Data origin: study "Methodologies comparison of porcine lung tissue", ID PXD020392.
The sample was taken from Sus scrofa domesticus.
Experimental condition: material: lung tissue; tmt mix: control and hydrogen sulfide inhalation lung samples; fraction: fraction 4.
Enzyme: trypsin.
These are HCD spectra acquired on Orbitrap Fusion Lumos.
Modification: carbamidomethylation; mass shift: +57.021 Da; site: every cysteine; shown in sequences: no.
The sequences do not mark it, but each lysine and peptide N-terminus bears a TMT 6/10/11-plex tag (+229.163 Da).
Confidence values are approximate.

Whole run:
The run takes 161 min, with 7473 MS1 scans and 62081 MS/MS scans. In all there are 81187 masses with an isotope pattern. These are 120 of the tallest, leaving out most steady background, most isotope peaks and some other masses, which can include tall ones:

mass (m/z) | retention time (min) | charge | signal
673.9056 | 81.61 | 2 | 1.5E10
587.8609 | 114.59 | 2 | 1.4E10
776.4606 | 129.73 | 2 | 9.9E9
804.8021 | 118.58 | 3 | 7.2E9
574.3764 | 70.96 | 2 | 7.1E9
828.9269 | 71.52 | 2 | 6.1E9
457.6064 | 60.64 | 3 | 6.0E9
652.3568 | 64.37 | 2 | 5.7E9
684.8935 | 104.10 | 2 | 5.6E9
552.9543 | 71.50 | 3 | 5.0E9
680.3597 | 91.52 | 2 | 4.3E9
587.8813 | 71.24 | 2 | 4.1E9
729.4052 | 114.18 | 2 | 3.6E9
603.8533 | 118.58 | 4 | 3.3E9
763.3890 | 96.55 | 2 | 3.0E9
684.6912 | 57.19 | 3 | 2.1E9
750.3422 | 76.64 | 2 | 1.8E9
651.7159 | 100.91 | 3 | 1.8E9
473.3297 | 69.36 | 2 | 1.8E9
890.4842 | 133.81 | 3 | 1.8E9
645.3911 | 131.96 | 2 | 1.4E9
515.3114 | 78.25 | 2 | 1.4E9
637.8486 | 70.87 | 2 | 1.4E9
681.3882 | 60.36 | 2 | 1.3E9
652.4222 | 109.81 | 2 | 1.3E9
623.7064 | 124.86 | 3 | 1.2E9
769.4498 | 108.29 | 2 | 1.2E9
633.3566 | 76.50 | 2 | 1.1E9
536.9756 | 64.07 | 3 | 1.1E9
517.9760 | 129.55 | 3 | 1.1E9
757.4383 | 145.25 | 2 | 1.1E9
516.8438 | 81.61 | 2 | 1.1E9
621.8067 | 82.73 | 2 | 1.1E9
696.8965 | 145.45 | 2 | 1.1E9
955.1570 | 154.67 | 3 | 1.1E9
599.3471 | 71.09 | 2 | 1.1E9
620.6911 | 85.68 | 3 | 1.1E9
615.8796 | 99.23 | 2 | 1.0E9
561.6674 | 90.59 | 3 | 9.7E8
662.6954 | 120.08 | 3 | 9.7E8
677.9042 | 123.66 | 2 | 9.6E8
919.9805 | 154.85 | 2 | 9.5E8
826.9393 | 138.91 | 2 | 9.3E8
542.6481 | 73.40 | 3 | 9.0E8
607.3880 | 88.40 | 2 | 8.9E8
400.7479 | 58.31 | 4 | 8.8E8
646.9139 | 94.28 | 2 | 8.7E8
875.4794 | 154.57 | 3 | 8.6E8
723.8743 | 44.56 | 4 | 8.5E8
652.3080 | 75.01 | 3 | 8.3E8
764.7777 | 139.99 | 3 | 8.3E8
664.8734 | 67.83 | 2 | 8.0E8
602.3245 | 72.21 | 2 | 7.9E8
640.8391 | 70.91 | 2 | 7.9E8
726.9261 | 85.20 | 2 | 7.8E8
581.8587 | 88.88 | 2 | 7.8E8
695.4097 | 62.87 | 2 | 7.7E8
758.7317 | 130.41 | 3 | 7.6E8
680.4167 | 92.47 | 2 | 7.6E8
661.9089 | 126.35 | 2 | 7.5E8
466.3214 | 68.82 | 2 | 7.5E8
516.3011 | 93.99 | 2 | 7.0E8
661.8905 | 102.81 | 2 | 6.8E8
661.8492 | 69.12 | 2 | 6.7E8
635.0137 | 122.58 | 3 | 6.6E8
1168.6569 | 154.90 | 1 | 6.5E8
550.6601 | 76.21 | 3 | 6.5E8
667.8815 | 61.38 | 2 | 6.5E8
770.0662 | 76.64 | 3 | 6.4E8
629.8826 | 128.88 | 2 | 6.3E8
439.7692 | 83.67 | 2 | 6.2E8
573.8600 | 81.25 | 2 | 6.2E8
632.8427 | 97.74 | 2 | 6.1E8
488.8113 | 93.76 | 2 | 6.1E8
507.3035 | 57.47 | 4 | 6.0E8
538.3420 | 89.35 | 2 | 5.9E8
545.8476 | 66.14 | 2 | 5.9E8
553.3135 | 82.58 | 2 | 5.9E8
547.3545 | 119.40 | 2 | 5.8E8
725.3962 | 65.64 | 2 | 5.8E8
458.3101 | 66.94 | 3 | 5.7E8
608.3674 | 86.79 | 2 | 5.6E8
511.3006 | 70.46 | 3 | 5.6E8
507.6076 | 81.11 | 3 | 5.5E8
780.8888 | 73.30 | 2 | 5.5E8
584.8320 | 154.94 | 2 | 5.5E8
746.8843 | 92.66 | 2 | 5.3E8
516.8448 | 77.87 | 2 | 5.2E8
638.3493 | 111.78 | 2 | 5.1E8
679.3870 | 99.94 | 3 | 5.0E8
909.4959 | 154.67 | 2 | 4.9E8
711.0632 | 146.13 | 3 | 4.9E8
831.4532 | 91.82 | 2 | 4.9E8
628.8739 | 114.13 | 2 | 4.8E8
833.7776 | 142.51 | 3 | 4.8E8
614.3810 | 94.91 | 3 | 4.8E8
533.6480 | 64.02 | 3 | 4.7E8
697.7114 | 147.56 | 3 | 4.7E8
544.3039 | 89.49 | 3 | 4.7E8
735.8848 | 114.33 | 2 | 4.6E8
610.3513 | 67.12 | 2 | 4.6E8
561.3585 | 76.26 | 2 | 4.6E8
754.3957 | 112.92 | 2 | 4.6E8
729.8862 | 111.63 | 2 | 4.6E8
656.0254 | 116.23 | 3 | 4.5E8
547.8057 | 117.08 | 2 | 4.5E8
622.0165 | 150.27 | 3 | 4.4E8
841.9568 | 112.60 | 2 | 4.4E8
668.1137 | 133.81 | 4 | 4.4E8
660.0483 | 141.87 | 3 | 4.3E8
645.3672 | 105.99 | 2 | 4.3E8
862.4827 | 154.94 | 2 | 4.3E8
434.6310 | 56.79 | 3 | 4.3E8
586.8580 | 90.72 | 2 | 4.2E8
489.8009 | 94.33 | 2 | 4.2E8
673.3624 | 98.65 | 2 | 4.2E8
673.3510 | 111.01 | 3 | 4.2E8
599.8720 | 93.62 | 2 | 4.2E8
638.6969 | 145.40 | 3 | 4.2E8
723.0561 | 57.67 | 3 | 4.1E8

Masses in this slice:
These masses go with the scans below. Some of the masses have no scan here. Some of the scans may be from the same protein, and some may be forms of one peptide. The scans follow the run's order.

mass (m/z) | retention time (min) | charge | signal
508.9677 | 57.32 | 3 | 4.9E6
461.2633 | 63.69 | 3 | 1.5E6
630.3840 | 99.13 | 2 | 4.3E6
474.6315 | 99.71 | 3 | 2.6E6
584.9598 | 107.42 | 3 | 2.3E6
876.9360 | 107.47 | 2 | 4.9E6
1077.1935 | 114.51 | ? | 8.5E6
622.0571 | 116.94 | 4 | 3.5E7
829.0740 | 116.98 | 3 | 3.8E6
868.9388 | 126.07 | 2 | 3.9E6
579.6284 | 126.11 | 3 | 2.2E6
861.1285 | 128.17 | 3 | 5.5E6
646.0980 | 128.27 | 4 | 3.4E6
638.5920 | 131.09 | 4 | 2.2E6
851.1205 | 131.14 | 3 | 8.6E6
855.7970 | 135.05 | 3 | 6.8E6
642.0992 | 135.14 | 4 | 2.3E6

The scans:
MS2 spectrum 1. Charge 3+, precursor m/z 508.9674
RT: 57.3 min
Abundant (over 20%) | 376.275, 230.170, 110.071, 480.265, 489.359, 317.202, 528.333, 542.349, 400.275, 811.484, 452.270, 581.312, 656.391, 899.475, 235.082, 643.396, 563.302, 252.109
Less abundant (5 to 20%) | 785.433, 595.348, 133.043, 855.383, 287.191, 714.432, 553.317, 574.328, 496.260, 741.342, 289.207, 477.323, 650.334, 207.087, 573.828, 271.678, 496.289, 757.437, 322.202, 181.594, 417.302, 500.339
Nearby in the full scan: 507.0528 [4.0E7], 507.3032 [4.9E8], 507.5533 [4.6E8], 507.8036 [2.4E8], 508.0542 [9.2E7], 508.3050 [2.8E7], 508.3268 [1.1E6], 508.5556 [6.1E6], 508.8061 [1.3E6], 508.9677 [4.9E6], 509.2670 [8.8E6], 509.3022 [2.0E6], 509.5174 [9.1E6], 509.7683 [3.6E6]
Fragment matches: 376.275 (y1); 489.359 (y2); 287.191 (b1); 400.275 (b2); 528.333 (b3); 656.391 (b4); 785.433 (b5); 899.475 (b6); 500.339 (a3); 757.437 (a5); 110.071 (imm(H)); 230.170 (tag ion)
First choice: GLQQENHLK
Confidence in the match: secure, 99%
From: Ubiquitin-associated and SH3 domain-containing protein B (UBASH3B, A0A4X1VEW5)

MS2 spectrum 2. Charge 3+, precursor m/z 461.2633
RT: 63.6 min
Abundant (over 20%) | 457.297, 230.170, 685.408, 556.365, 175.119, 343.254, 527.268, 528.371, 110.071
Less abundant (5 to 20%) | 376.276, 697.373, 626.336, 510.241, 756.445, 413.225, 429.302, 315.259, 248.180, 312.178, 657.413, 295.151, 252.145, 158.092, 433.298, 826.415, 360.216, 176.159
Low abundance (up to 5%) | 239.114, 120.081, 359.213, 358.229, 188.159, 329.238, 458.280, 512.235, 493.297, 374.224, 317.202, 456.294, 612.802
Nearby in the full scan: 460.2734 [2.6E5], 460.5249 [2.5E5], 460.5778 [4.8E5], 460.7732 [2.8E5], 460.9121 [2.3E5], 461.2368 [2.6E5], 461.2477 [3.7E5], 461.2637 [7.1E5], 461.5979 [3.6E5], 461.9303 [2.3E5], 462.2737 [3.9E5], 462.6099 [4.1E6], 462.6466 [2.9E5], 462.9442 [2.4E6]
Fragment matches: 175.119 (y1); 312.178 (y2); 413.225 (y3); 527.268 (y4); 626.336 (y5); 697.373 (y6); 826.415 (y7); 343.254 (b1); 457.297 (b2); 556.365 (b3); 685.408 (b4); 756.445 (b5); 158.092 (y1-NH3); 295.151 (y2-NH3); 510.241 (y4-NH3); 315.259 (a1); 429.302 (a2); 528.371 (a3); 657.413 (a4); 239.114 (int TH); 110.071 (imm(H)); 230.170 (tag ion)
First choice: LNVEAVNTHR
Confidence in the match: secure, 99%
From: 6-phosphofructo-2-kinase/fructose-2,6-bisphosphatase 2 (PFKFB2, A0A8D2BN36)

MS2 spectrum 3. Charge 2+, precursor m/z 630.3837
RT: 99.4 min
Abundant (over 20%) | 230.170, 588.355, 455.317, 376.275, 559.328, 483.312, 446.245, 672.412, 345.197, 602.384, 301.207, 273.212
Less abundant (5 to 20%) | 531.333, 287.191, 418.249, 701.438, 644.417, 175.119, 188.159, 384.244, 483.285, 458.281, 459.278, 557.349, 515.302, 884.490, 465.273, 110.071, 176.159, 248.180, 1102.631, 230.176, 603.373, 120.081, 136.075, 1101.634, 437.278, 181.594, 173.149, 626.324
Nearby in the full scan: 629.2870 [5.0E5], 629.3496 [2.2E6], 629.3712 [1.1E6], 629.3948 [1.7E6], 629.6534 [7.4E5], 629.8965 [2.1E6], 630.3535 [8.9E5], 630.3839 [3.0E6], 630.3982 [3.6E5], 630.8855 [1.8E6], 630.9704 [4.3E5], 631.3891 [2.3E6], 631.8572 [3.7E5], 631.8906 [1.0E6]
Fragment matches: 376.275 (y1); 588.355 (y3); 701.438 (y4); 345.197 (b1); 446.245 (b2); 559.328 (b3); 672.412 (b4); 884.490 (b6); 418.249 (a2); 531.333 (a3); 644.417 (a4); 230.170 (tag ion)
First choice: DTLLPDK
Confidence in the match: favoured, 70%
Runners-up: something unlisted, outside chance, 30%
From: Reticulon (RTN4, A0A8D1UIZ3), if the peptide is right

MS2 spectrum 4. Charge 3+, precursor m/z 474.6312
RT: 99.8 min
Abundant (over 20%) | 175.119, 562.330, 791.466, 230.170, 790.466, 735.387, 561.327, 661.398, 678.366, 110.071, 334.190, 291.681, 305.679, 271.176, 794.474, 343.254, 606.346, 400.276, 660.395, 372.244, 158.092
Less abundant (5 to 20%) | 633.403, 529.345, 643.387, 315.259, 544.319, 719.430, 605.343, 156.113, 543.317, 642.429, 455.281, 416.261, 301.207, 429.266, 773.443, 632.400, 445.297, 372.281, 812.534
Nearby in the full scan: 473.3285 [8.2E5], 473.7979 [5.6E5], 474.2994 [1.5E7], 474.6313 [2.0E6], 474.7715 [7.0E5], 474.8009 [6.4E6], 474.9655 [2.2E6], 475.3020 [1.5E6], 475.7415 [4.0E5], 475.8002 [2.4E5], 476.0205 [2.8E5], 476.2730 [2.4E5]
Fragment matches: 175.119 (y1); 416.261 (y4); 529.345 (y5); 642.429 (y6); 812.534 (y8); 301.207 (b1); 372.244 (b2); 305.679 (b4^2); 334.190 (b5^2); 158.092 (y1-NH3); 271.176 (y2-NH3); 455.281 (b3-H2O); 445.297 (a3); 110.071 (imm(H)); 230.170 (tag ion)
First choice: AATHGLLLGALR
Confidence in the match: secure, 99%
From: RUS family member 1 (RUSF1, A0A4X1T4U2)

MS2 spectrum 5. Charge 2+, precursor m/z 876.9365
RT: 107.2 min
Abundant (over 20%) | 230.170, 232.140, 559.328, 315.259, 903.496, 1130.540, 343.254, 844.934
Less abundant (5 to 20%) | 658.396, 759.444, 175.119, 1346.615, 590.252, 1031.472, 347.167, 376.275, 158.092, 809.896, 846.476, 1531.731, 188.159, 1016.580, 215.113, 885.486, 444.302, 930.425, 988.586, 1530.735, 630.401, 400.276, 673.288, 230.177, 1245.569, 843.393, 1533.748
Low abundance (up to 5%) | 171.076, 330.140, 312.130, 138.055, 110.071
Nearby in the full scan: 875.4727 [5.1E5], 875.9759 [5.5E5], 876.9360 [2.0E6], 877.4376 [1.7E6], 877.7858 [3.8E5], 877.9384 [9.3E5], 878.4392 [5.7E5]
Fragment matches: 175.119 (y1); 232.140 (y2); 347.167 (y3); 590.252 (y6); 343.254 (b1); 444.302 (b2); 559.328 (b3); 658.396 (b4); 759.444 (b5); 846.476 (b6); 903.496 (b7); 1016.580 (b8); 158.092 (y1-NH3); 215.113 (y2-NH3); 330.140 (y3-NH3); 673.288 (y7-CH4SO); 843.393 (y9-CH4SO); 930.425 (y10-CH4SO); 1031.472 (y11-CH4SO); 1130.540 (y12-CH4SO); 1245.569 (y13-CH4SO); 1346.615 (y14-CH4SO); 885.486 (b7-H2O); 315.259 (a1); 630.401 (a4); 988.586 (a8); 844.934 (precursor-CH4SO^2); 230.170 (tag ion)
First choice: ITDVTSGLM(ox)GGEDGR
Confidence in the match: secure, 99%
From: Phosphatidylinositol-glycan-specific phospholipase D (GPLD1, A0A8D0PKC0)

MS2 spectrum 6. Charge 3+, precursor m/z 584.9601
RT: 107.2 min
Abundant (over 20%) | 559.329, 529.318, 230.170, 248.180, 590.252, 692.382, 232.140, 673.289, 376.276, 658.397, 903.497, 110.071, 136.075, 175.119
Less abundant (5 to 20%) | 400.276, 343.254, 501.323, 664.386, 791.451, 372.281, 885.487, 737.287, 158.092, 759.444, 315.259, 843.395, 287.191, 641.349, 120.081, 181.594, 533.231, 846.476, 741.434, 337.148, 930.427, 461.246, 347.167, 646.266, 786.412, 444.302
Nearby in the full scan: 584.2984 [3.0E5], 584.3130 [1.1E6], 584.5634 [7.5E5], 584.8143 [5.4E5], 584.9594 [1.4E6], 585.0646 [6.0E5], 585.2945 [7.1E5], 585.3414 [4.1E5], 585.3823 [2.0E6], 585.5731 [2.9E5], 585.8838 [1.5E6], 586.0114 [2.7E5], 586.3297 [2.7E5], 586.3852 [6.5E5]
The same neutral mass as scan 5, in a different charge state and at about the same time. Shared peaks include scan 5's b4, b5, b6, b7, y1, y2, y3 and y6.
Fragment matches: 175.119 (y1); 232.140 (y2); 347.167 (y3); 533.231 (y5); 590.252 (y6); 737.287 (y7); 343.254 (b1); 444.302 (b2); 559.329 (b3); 658.397 (b4); 759.444 (b5); 846.476 (b6); 903.497 (b7); 158.092 (y1-NH3); 673.289 (y7-CH4SO); 843.395 (y9-CH4SO); 930.427 (y10-CH4SO); 741.434 (b5-H2O); 885.487 (b7-H2O); 315.259 (a1); 230.170 (tag ion)
First choice: ITDVTSGLM(ox)GGEDGR
Confidence in the match: secure, 99%
From: Phosphatidylinositol-glycan-specific phospholipase D (GPLD1, A0A8D0PKC0)

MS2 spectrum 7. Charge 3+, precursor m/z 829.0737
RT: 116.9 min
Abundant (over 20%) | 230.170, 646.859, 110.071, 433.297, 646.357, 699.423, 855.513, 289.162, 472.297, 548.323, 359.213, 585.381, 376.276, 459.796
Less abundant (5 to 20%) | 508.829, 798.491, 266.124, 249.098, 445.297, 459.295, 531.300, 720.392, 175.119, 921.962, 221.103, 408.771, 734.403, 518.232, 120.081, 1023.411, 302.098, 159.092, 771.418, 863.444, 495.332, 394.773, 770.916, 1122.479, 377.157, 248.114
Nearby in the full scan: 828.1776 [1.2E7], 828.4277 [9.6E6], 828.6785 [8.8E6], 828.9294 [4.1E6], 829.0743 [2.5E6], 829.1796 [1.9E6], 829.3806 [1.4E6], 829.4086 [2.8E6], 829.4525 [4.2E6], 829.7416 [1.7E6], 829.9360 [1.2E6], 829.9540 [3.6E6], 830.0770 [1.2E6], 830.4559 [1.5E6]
Fragment matches: 175.119 (y1); 289.162 (y2); 518.232 (y4); 1023.411 (y8); 1122.479 (y9); 359.213 (b1); 472.297 (b2); 585.381 (b3); 699.423 (b4); 798.491 (b5); 855.513 (b6); 531.300 (b8-H2O^2); 110.071 (imm(H)); 120.081 (imm(F)); 230.170 (tag ion)
First choice: EIINVGHSFHVNFEDNDNR
Confidence in the match: secure, 99%
From: Carbonic anhydrase (CA1, A0A8D0JYP3)

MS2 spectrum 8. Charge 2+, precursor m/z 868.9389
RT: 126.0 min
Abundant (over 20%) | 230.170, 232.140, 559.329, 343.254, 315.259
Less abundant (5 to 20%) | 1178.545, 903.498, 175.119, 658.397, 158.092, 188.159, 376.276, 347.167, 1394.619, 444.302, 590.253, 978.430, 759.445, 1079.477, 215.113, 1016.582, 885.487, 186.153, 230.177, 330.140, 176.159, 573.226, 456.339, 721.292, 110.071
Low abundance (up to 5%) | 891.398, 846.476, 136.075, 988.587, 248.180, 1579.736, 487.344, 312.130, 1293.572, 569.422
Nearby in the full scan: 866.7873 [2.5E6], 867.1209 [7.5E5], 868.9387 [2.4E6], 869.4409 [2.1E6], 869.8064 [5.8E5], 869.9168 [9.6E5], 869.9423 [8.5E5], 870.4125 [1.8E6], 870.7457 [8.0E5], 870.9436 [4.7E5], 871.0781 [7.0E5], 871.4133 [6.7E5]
Against scan 5, this peptide measures about 16.00 Da lighter. Shared peaks include scan 5's b5, b6, b7, b8, y1, y2, y3 and y6.
Fragment matches: 175.119 (y1); 232.140 (y2); 347.167 (y3); 590.253 (y6); 721.292 (y7); 891.398 (y9); 978.430 (y10); 1079.477 (y11); 1178.545 (y12); 1293.572 (y13); 1394.619 (y14); 343.254 (b1); 444.302 (b2); 559.329 (b3); 658.397 (b4); 759.445 (b5); 846.476 (b6); 903.498 (b7); 1016.582 (b8); 158.092 (y1-NH3); 215.113 (y2-NH3); 330.140 (y3-NH3); 573.226 (y6-NH3); 885.487 (b7-H2O); 315.259 (a1); 988.587 (a8); 230.170 (tag ion)
First choice: ITDVTSGLMGGEDGR
Confidence in the match: secure, 99%
From: Phosphatidylinositol-glycan-specific phospholipase D (GPLD1, A0A8D0PKC0)

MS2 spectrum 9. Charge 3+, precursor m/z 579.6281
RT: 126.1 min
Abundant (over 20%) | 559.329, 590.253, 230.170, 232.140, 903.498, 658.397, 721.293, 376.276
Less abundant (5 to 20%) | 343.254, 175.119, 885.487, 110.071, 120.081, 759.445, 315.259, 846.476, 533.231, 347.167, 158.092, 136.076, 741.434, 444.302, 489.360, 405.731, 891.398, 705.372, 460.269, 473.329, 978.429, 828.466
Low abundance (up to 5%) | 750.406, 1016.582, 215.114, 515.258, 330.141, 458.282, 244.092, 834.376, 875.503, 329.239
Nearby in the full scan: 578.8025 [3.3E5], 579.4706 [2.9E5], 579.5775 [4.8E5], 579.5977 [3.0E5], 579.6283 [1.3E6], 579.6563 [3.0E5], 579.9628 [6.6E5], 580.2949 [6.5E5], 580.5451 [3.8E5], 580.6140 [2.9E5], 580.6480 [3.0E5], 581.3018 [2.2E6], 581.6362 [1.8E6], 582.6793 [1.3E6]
The same neutral mass as scan 8, at another charge and at about the same time. The peaks in common include that scan's b8, y1, y2, y3, y6, y7, y9 and y10.
Fragment matches: 175.119 (y1); 232.140 (y2); 347.167 (y3); 533.231 (y5); 590.253 (y6); 721.293 (y7); 834.376 (y8); 891.398 (y9); 978.429 (y10); 343.254 (b1); 444.302 (b2); 559.329 (b3); 658.397 (b4); 759.445 (b5); 846.476 (b6); 903.498 (b7); 1016.582 (b8); 158.092 (y1-NH3); 215.114 (y2-NH3); 330.141 (y3-NH3); 741.434 (b5-H2O); 828.466 (b6-H2O); 885.487 (b7-H2O); 315.259 (a1); 875.503 (a7); 244.092 (int GGE); 230.170 (tag ion)
First choice: ITDVTSGLMGGEDGR
Confidence in the match: secure, 99%
From: Phosphatidylinositol-glycan-specific phospholipase D (GPLD1, A0A8D0PKC0)

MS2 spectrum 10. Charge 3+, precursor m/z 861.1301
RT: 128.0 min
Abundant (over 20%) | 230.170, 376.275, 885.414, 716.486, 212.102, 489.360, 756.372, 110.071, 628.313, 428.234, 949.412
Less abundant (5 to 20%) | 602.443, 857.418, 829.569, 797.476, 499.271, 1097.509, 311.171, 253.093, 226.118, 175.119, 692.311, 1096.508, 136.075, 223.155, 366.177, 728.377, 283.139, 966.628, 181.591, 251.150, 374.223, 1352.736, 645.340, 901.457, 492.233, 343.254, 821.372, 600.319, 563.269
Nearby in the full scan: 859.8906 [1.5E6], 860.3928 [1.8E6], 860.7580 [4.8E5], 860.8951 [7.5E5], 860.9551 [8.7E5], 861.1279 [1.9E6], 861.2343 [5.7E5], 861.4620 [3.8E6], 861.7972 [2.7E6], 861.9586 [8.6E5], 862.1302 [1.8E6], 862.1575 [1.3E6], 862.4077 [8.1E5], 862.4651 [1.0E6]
Fragment matches: 376.275 (y1); 489.360 (y2); 602.443 (y3); 716.486 (y4); 829.569 (y5); 966.628 (y6); 492.233 (b2); 563.269 (b3); 692.311 (b4); 949.412 (b6); 428.234 (b2-CH4SO); 499.271 (b3-CH4SO); 628.313 (b4-CH4SO); 756.372 (b5-CH4SO); 885.414 (b6-CH4SO); 1096.508 (b8-CH4SO); 311.171 (int PNV); 366.177 (int LDH); 110.071 (imm(H)); 230.170 (tag ion); 1097.509 (b8-CH4SO+i)
First choice: M(ox)DAEQEPNVQLDHLNLLK
Confidence in the match: secure, 99%
From: Nucleobindin-1 (NUCB1, A0A8D0R5B8)

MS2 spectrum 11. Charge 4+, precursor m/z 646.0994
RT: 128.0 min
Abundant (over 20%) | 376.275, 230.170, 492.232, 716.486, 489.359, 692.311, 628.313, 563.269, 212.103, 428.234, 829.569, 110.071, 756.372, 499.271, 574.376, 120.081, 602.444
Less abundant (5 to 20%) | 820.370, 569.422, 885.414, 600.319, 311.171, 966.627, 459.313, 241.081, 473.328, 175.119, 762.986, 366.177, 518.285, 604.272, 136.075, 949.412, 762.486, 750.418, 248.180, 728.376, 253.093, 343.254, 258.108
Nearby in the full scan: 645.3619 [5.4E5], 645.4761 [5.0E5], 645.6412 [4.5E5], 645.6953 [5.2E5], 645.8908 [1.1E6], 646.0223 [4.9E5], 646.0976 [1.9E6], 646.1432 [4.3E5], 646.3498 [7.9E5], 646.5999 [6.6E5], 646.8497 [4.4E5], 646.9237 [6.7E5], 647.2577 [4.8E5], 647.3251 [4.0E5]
Same neutral mass as scan 10, in a different charge state and at about the same time. Shared peaks include that scan's b4, b6, y1, y2, y3, y4, y5 and y6.
Fragment matches: 376.275 (y1); 489.359 (y2); 602.444 (y3); 716.486 (y4); 829.569 (y5); 966.627 (y6); 492.232 (b2); 563.269 (b3); 692.311 (b4); 820.370 (b5); 949.412 (b6); 428.234 (b2-CH4SO); 499.271 (b3-CH4SO); 628.313 (b4-CH4SO); 756.372 (b5-CH4SO); 885.414 (b6-CH4SO); 212.103 (int PN); 253.093 (int DH); 258.108 (int EQ); 311.171 (int PNV); 366.177 (int LDH); 110.071 (imm(H)); 230.170 (tag ion)
First choice: M(ox)DAEQEPNVQLDHLNLLK
Confidence in the match: secure, 99%
From: Nucleobindin-1 (NUCB1, A0A8D0R5B8)

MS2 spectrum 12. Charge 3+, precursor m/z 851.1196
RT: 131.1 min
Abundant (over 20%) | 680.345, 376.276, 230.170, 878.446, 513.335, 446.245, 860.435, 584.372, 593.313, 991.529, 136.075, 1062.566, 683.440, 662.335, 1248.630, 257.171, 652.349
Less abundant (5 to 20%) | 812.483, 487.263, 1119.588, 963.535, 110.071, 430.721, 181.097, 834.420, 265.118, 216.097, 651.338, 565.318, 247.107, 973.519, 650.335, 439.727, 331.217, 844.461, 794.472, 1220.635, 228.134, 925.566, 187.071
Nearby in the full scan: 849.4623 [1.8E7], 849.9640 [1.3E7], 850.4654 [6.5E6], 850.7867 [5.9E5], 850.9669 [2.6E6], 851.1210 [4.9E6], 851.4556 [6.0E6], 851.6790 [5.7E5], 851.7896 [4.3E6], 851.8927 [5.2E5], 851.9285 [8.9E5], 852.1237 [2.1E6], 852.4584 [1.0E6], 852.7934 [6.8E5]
Fragment matches: 376.276 (y1); 513.335 (y2); 257.171 (y2^2); 584.372 (y3); 683.440 (y4); 812.483 (y5); 925.566 (y6); 331.217 (b1); 446.245 (b2); 593.313 (b3); 680.345 (b4); 878.446 (b6); 991.529 (b7); 1062.566 (b8); 1119.588 (b9); 1248.630 (b10); 794.472 (y5-H2O); 662.335 (b4-H2O); 860.435 (b6-H2O); 973.519 (b7-H2O); 565.318 (a3); 652.349 (a4); 963.535 (a7); 1220.635 (a10); 187.071 (int GE); 216.097 (int TN); 228.134 (int NL); 247.107 (int YT-H2O); 265.118 (int YT); 110.071 (imm(H)); 136.075 (imm(Y)); 230.170 (tag ion)
First choice: TDFSPTLAGEYTNLEVAHK
Confidence in the match: secure, 99%
From: Reticulon (RTN4, A0A8D1UIZ3)

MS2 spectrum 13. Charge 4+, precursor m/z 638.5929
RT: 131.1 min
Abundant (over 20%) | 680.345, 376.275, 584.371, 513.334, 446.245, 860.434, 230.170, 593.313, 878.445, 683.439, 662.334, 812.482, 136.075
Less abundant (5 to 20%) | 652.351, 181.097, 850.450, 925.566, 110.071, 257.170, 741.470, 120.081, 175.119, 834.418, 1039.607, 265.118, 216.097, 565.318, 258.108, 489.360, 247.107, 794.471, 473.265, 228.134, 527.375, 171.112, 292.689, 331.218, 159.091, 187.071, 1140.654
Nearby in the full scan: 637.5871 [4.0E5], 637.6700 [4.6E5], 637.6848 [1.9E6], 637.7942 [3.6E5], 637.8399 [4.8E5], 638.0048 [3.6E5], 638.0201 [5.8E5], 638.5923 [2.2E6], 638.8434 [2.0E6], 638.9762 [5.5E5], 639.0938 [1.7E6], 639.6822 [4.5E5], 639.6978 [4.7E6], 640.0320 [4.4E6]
The same neutral mass as scan 12, at another charge and at about the same time. Recurring here: scan 12's b6, y1, y2, y2^2, y3, y4, y5 and y6.
Fragment matches: 376.275 (y1); 513.334 (y2); 257.170 (y2^2); 584.371 (y3); 292.689 (y3^2); 683.439 (y4); 812.482 (y5); 925.566 (y6); 1039.607 (y7); 1140.654 (y8); 331.218 (b1); 446.245 (b2); 593.313 (b3); 680.345 (b4); 878.445 (b6); 794.471 (y5-H2O); 662.334 (b4-H2O); 860.434 (b6-H2O); 565.318 (a3); 652.351 (a4); 850.450 (a6); 171.112 (int VA); 187.071 (int GE); 216.097 (int TN); 228.134 (int NL); 247.107 (int YT-H2O); 258.108 (int AGE); 265.118 (int YT); 110.071 (imm(H)); 120.081 (imm(F)); 136.075 (imm(Y)); 230.170 (tag ion)
First choice: TDFSPTLAGEYTNLEVAHK
Confidence in the match: secure, 99%
From: Reticulon (RTN4, A0A8D1UIZ3)

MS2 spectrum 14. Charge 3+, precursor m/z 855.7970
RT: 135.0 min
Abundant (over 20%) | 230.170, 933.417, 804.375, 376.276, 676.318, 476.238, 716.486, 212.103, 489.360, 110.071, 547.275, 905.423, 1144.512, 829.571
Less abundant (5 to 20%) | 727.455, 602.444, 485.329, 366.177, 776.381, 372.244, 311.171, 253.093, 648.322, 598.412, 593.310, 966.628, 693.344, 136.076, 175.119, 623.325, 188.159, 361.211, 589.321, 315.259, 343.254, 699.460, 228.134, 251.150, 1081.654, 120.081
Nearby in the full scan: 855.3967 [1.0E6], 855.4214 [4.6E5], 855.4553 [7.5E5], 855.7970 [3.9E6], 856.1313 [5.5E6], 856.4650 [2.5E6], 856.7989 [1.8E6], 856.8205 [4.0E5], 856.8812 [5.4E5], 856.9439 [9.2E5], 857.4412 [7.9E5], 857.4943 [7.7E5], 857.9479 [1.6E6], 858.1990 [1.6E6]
Compared with scan 10, the neutral mass is about 16.00 Da lighter. The peaks in common include that scan's y1, y2, y3, y4, y5 and y6. Shifted by that mass: scan 10's b2 to 476.238, b3 to 547.275, b4 to 676.318, b6 to 933.417.
Fragment matches: 376.276 (y1); 489.360 (y2); 602.444 (y3); 716.486 (y4); 829.571 (y5); 966.628 (y6); 1081.654 (y7); 361.211 (b1); 476.238 (b2); 547.275 (b3); 676.318 (b4); 804.375 (b5); 933.417 (b6); 1144.512 (b8); 699.460 (y4-NH3); 648.322 (a4); 776.381 (a5); 905.423 (a6); 212.103 (int PN); 228.134 (int VQ); 251.150 (int HL); 253.093 (int DH); 311.171 (int PNV); 366.177 (int LDH); 110.071 (imm(H)); 230.170 (tag ion)
First choice: MDAEQEPNVQLDHLNLLK
Confidence in the match: secure, 99%
From: Nucleobindin-1 (NUCB1, A0A8D0R5B8)

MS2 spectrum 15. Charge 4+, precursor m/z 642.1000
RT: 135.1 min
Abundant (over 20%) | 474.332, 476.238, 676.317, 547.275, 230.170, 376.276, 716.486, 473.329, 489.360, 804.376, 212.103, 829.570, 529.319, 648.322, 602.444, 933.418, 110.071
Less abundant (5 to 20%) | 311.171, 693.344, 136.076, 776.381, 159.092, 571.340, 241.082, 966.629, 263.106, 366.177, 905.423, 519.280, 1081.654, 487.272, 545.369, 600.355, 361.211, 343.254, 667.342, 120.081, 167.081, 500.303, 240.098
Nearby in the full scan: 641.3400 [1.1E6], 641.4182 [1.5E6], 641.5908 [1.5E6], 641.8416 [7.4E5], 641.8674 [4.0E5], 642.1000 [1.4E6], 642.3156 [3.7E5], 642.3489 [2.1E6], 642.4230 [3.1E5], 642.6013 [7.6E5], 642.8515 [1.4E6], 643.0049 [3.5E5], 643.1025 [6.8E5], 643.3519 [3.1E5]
Same neutral mass as scan 14, in a different charge state and at about the same time. The peaks in common include that scan's b6, y1, y2, y3, y4, y5, y6 and y7.
Fragment matches: 376.276 (y1); 489.360 (y2); 602.444 (y3); 716.486 (y4); 829.570 (y5); 966.629 (y6); 1081.654 (y7); 361.211 (b1); 476.238 (b2); 547.275 (b3); 676.317 (b4); 804.376 (b5); 933.418 (b6); 519.280 (a3); 648.322 (a4); 776.381 (a5); 905.423 (a6); 212.103 (int PN); 311.171 (int PNV); 366.177 (int LDH); 667.342 (int PNVQLD); 110.071 (imm(H)); 230.170 (tag ion)
First choice: MDAEQEPNVQLDHLNLLK
Confidence in the match: secure, 99%
From: Nucleobindin-1 (NUCB1, A0A8D0R5B8)

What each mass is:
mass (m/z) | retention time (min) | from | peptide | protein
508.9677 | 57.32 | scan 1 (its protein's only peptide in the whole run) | GLQQENHLK | UBASH3B (rests on one peptide)
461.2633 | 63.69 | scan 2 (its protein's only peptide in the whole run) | LNVEAVNTHR | PFKFB2 (rests on one peptide)
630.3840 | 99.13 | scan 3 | DTLLPDK (uncertain) | RTN4, if the peptide is right
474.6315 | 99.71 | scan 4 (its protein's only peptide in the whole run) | AATHGLLLGALR | RUSF1 (rests on one peptide)
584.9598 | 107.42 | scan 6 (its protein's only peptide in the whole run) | ITDVTSGLM(ox)GGEDGR | GPLD1 (rests on one peptide)
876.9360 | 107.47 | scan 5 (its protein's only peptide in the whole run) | ITDVTSGLM(ox)GGEDGR | GPLD1 (rests on one peptide)
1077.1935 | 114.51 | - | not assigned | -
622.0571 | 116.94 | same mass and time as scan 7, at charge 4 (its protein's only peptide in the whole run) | EIINVGHSFHVNFEDNDNR | CA1 (rests on one peptide)
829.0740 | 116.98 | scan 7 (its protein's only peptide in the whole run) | EIINVGHSFHVNFEDNDNR | CA1 (rests on one peptide)
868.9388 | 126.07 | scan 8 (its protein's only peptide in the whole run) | ITDVTSGLMGGEDGR | GPLD1 (rests on one peptide)
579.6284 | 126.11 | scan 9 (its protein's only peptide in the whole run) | ITDVTSGLMGGEDGR | GPLD1 (rests on one peptide)
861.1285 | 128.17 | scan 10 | M(ox)DAEQEPNVQLDHLNLLK | NUCB1
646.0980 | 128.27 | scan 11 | M(ox)DAEQEPNVQLDHLNLLK | NUCB1
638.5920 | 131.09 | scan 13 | TDFSPTLAGEYTNLEVAHK | RTN4
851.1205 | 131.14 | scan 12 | TDFSPTLAGEYTNLEVAHK | RTN4
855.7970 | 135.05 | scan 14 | MDAEQEPNVQLDHLNLLK | NUCB1
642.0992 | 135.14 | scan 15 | MDAEQEPNVQLDHLNLLK | NUCB1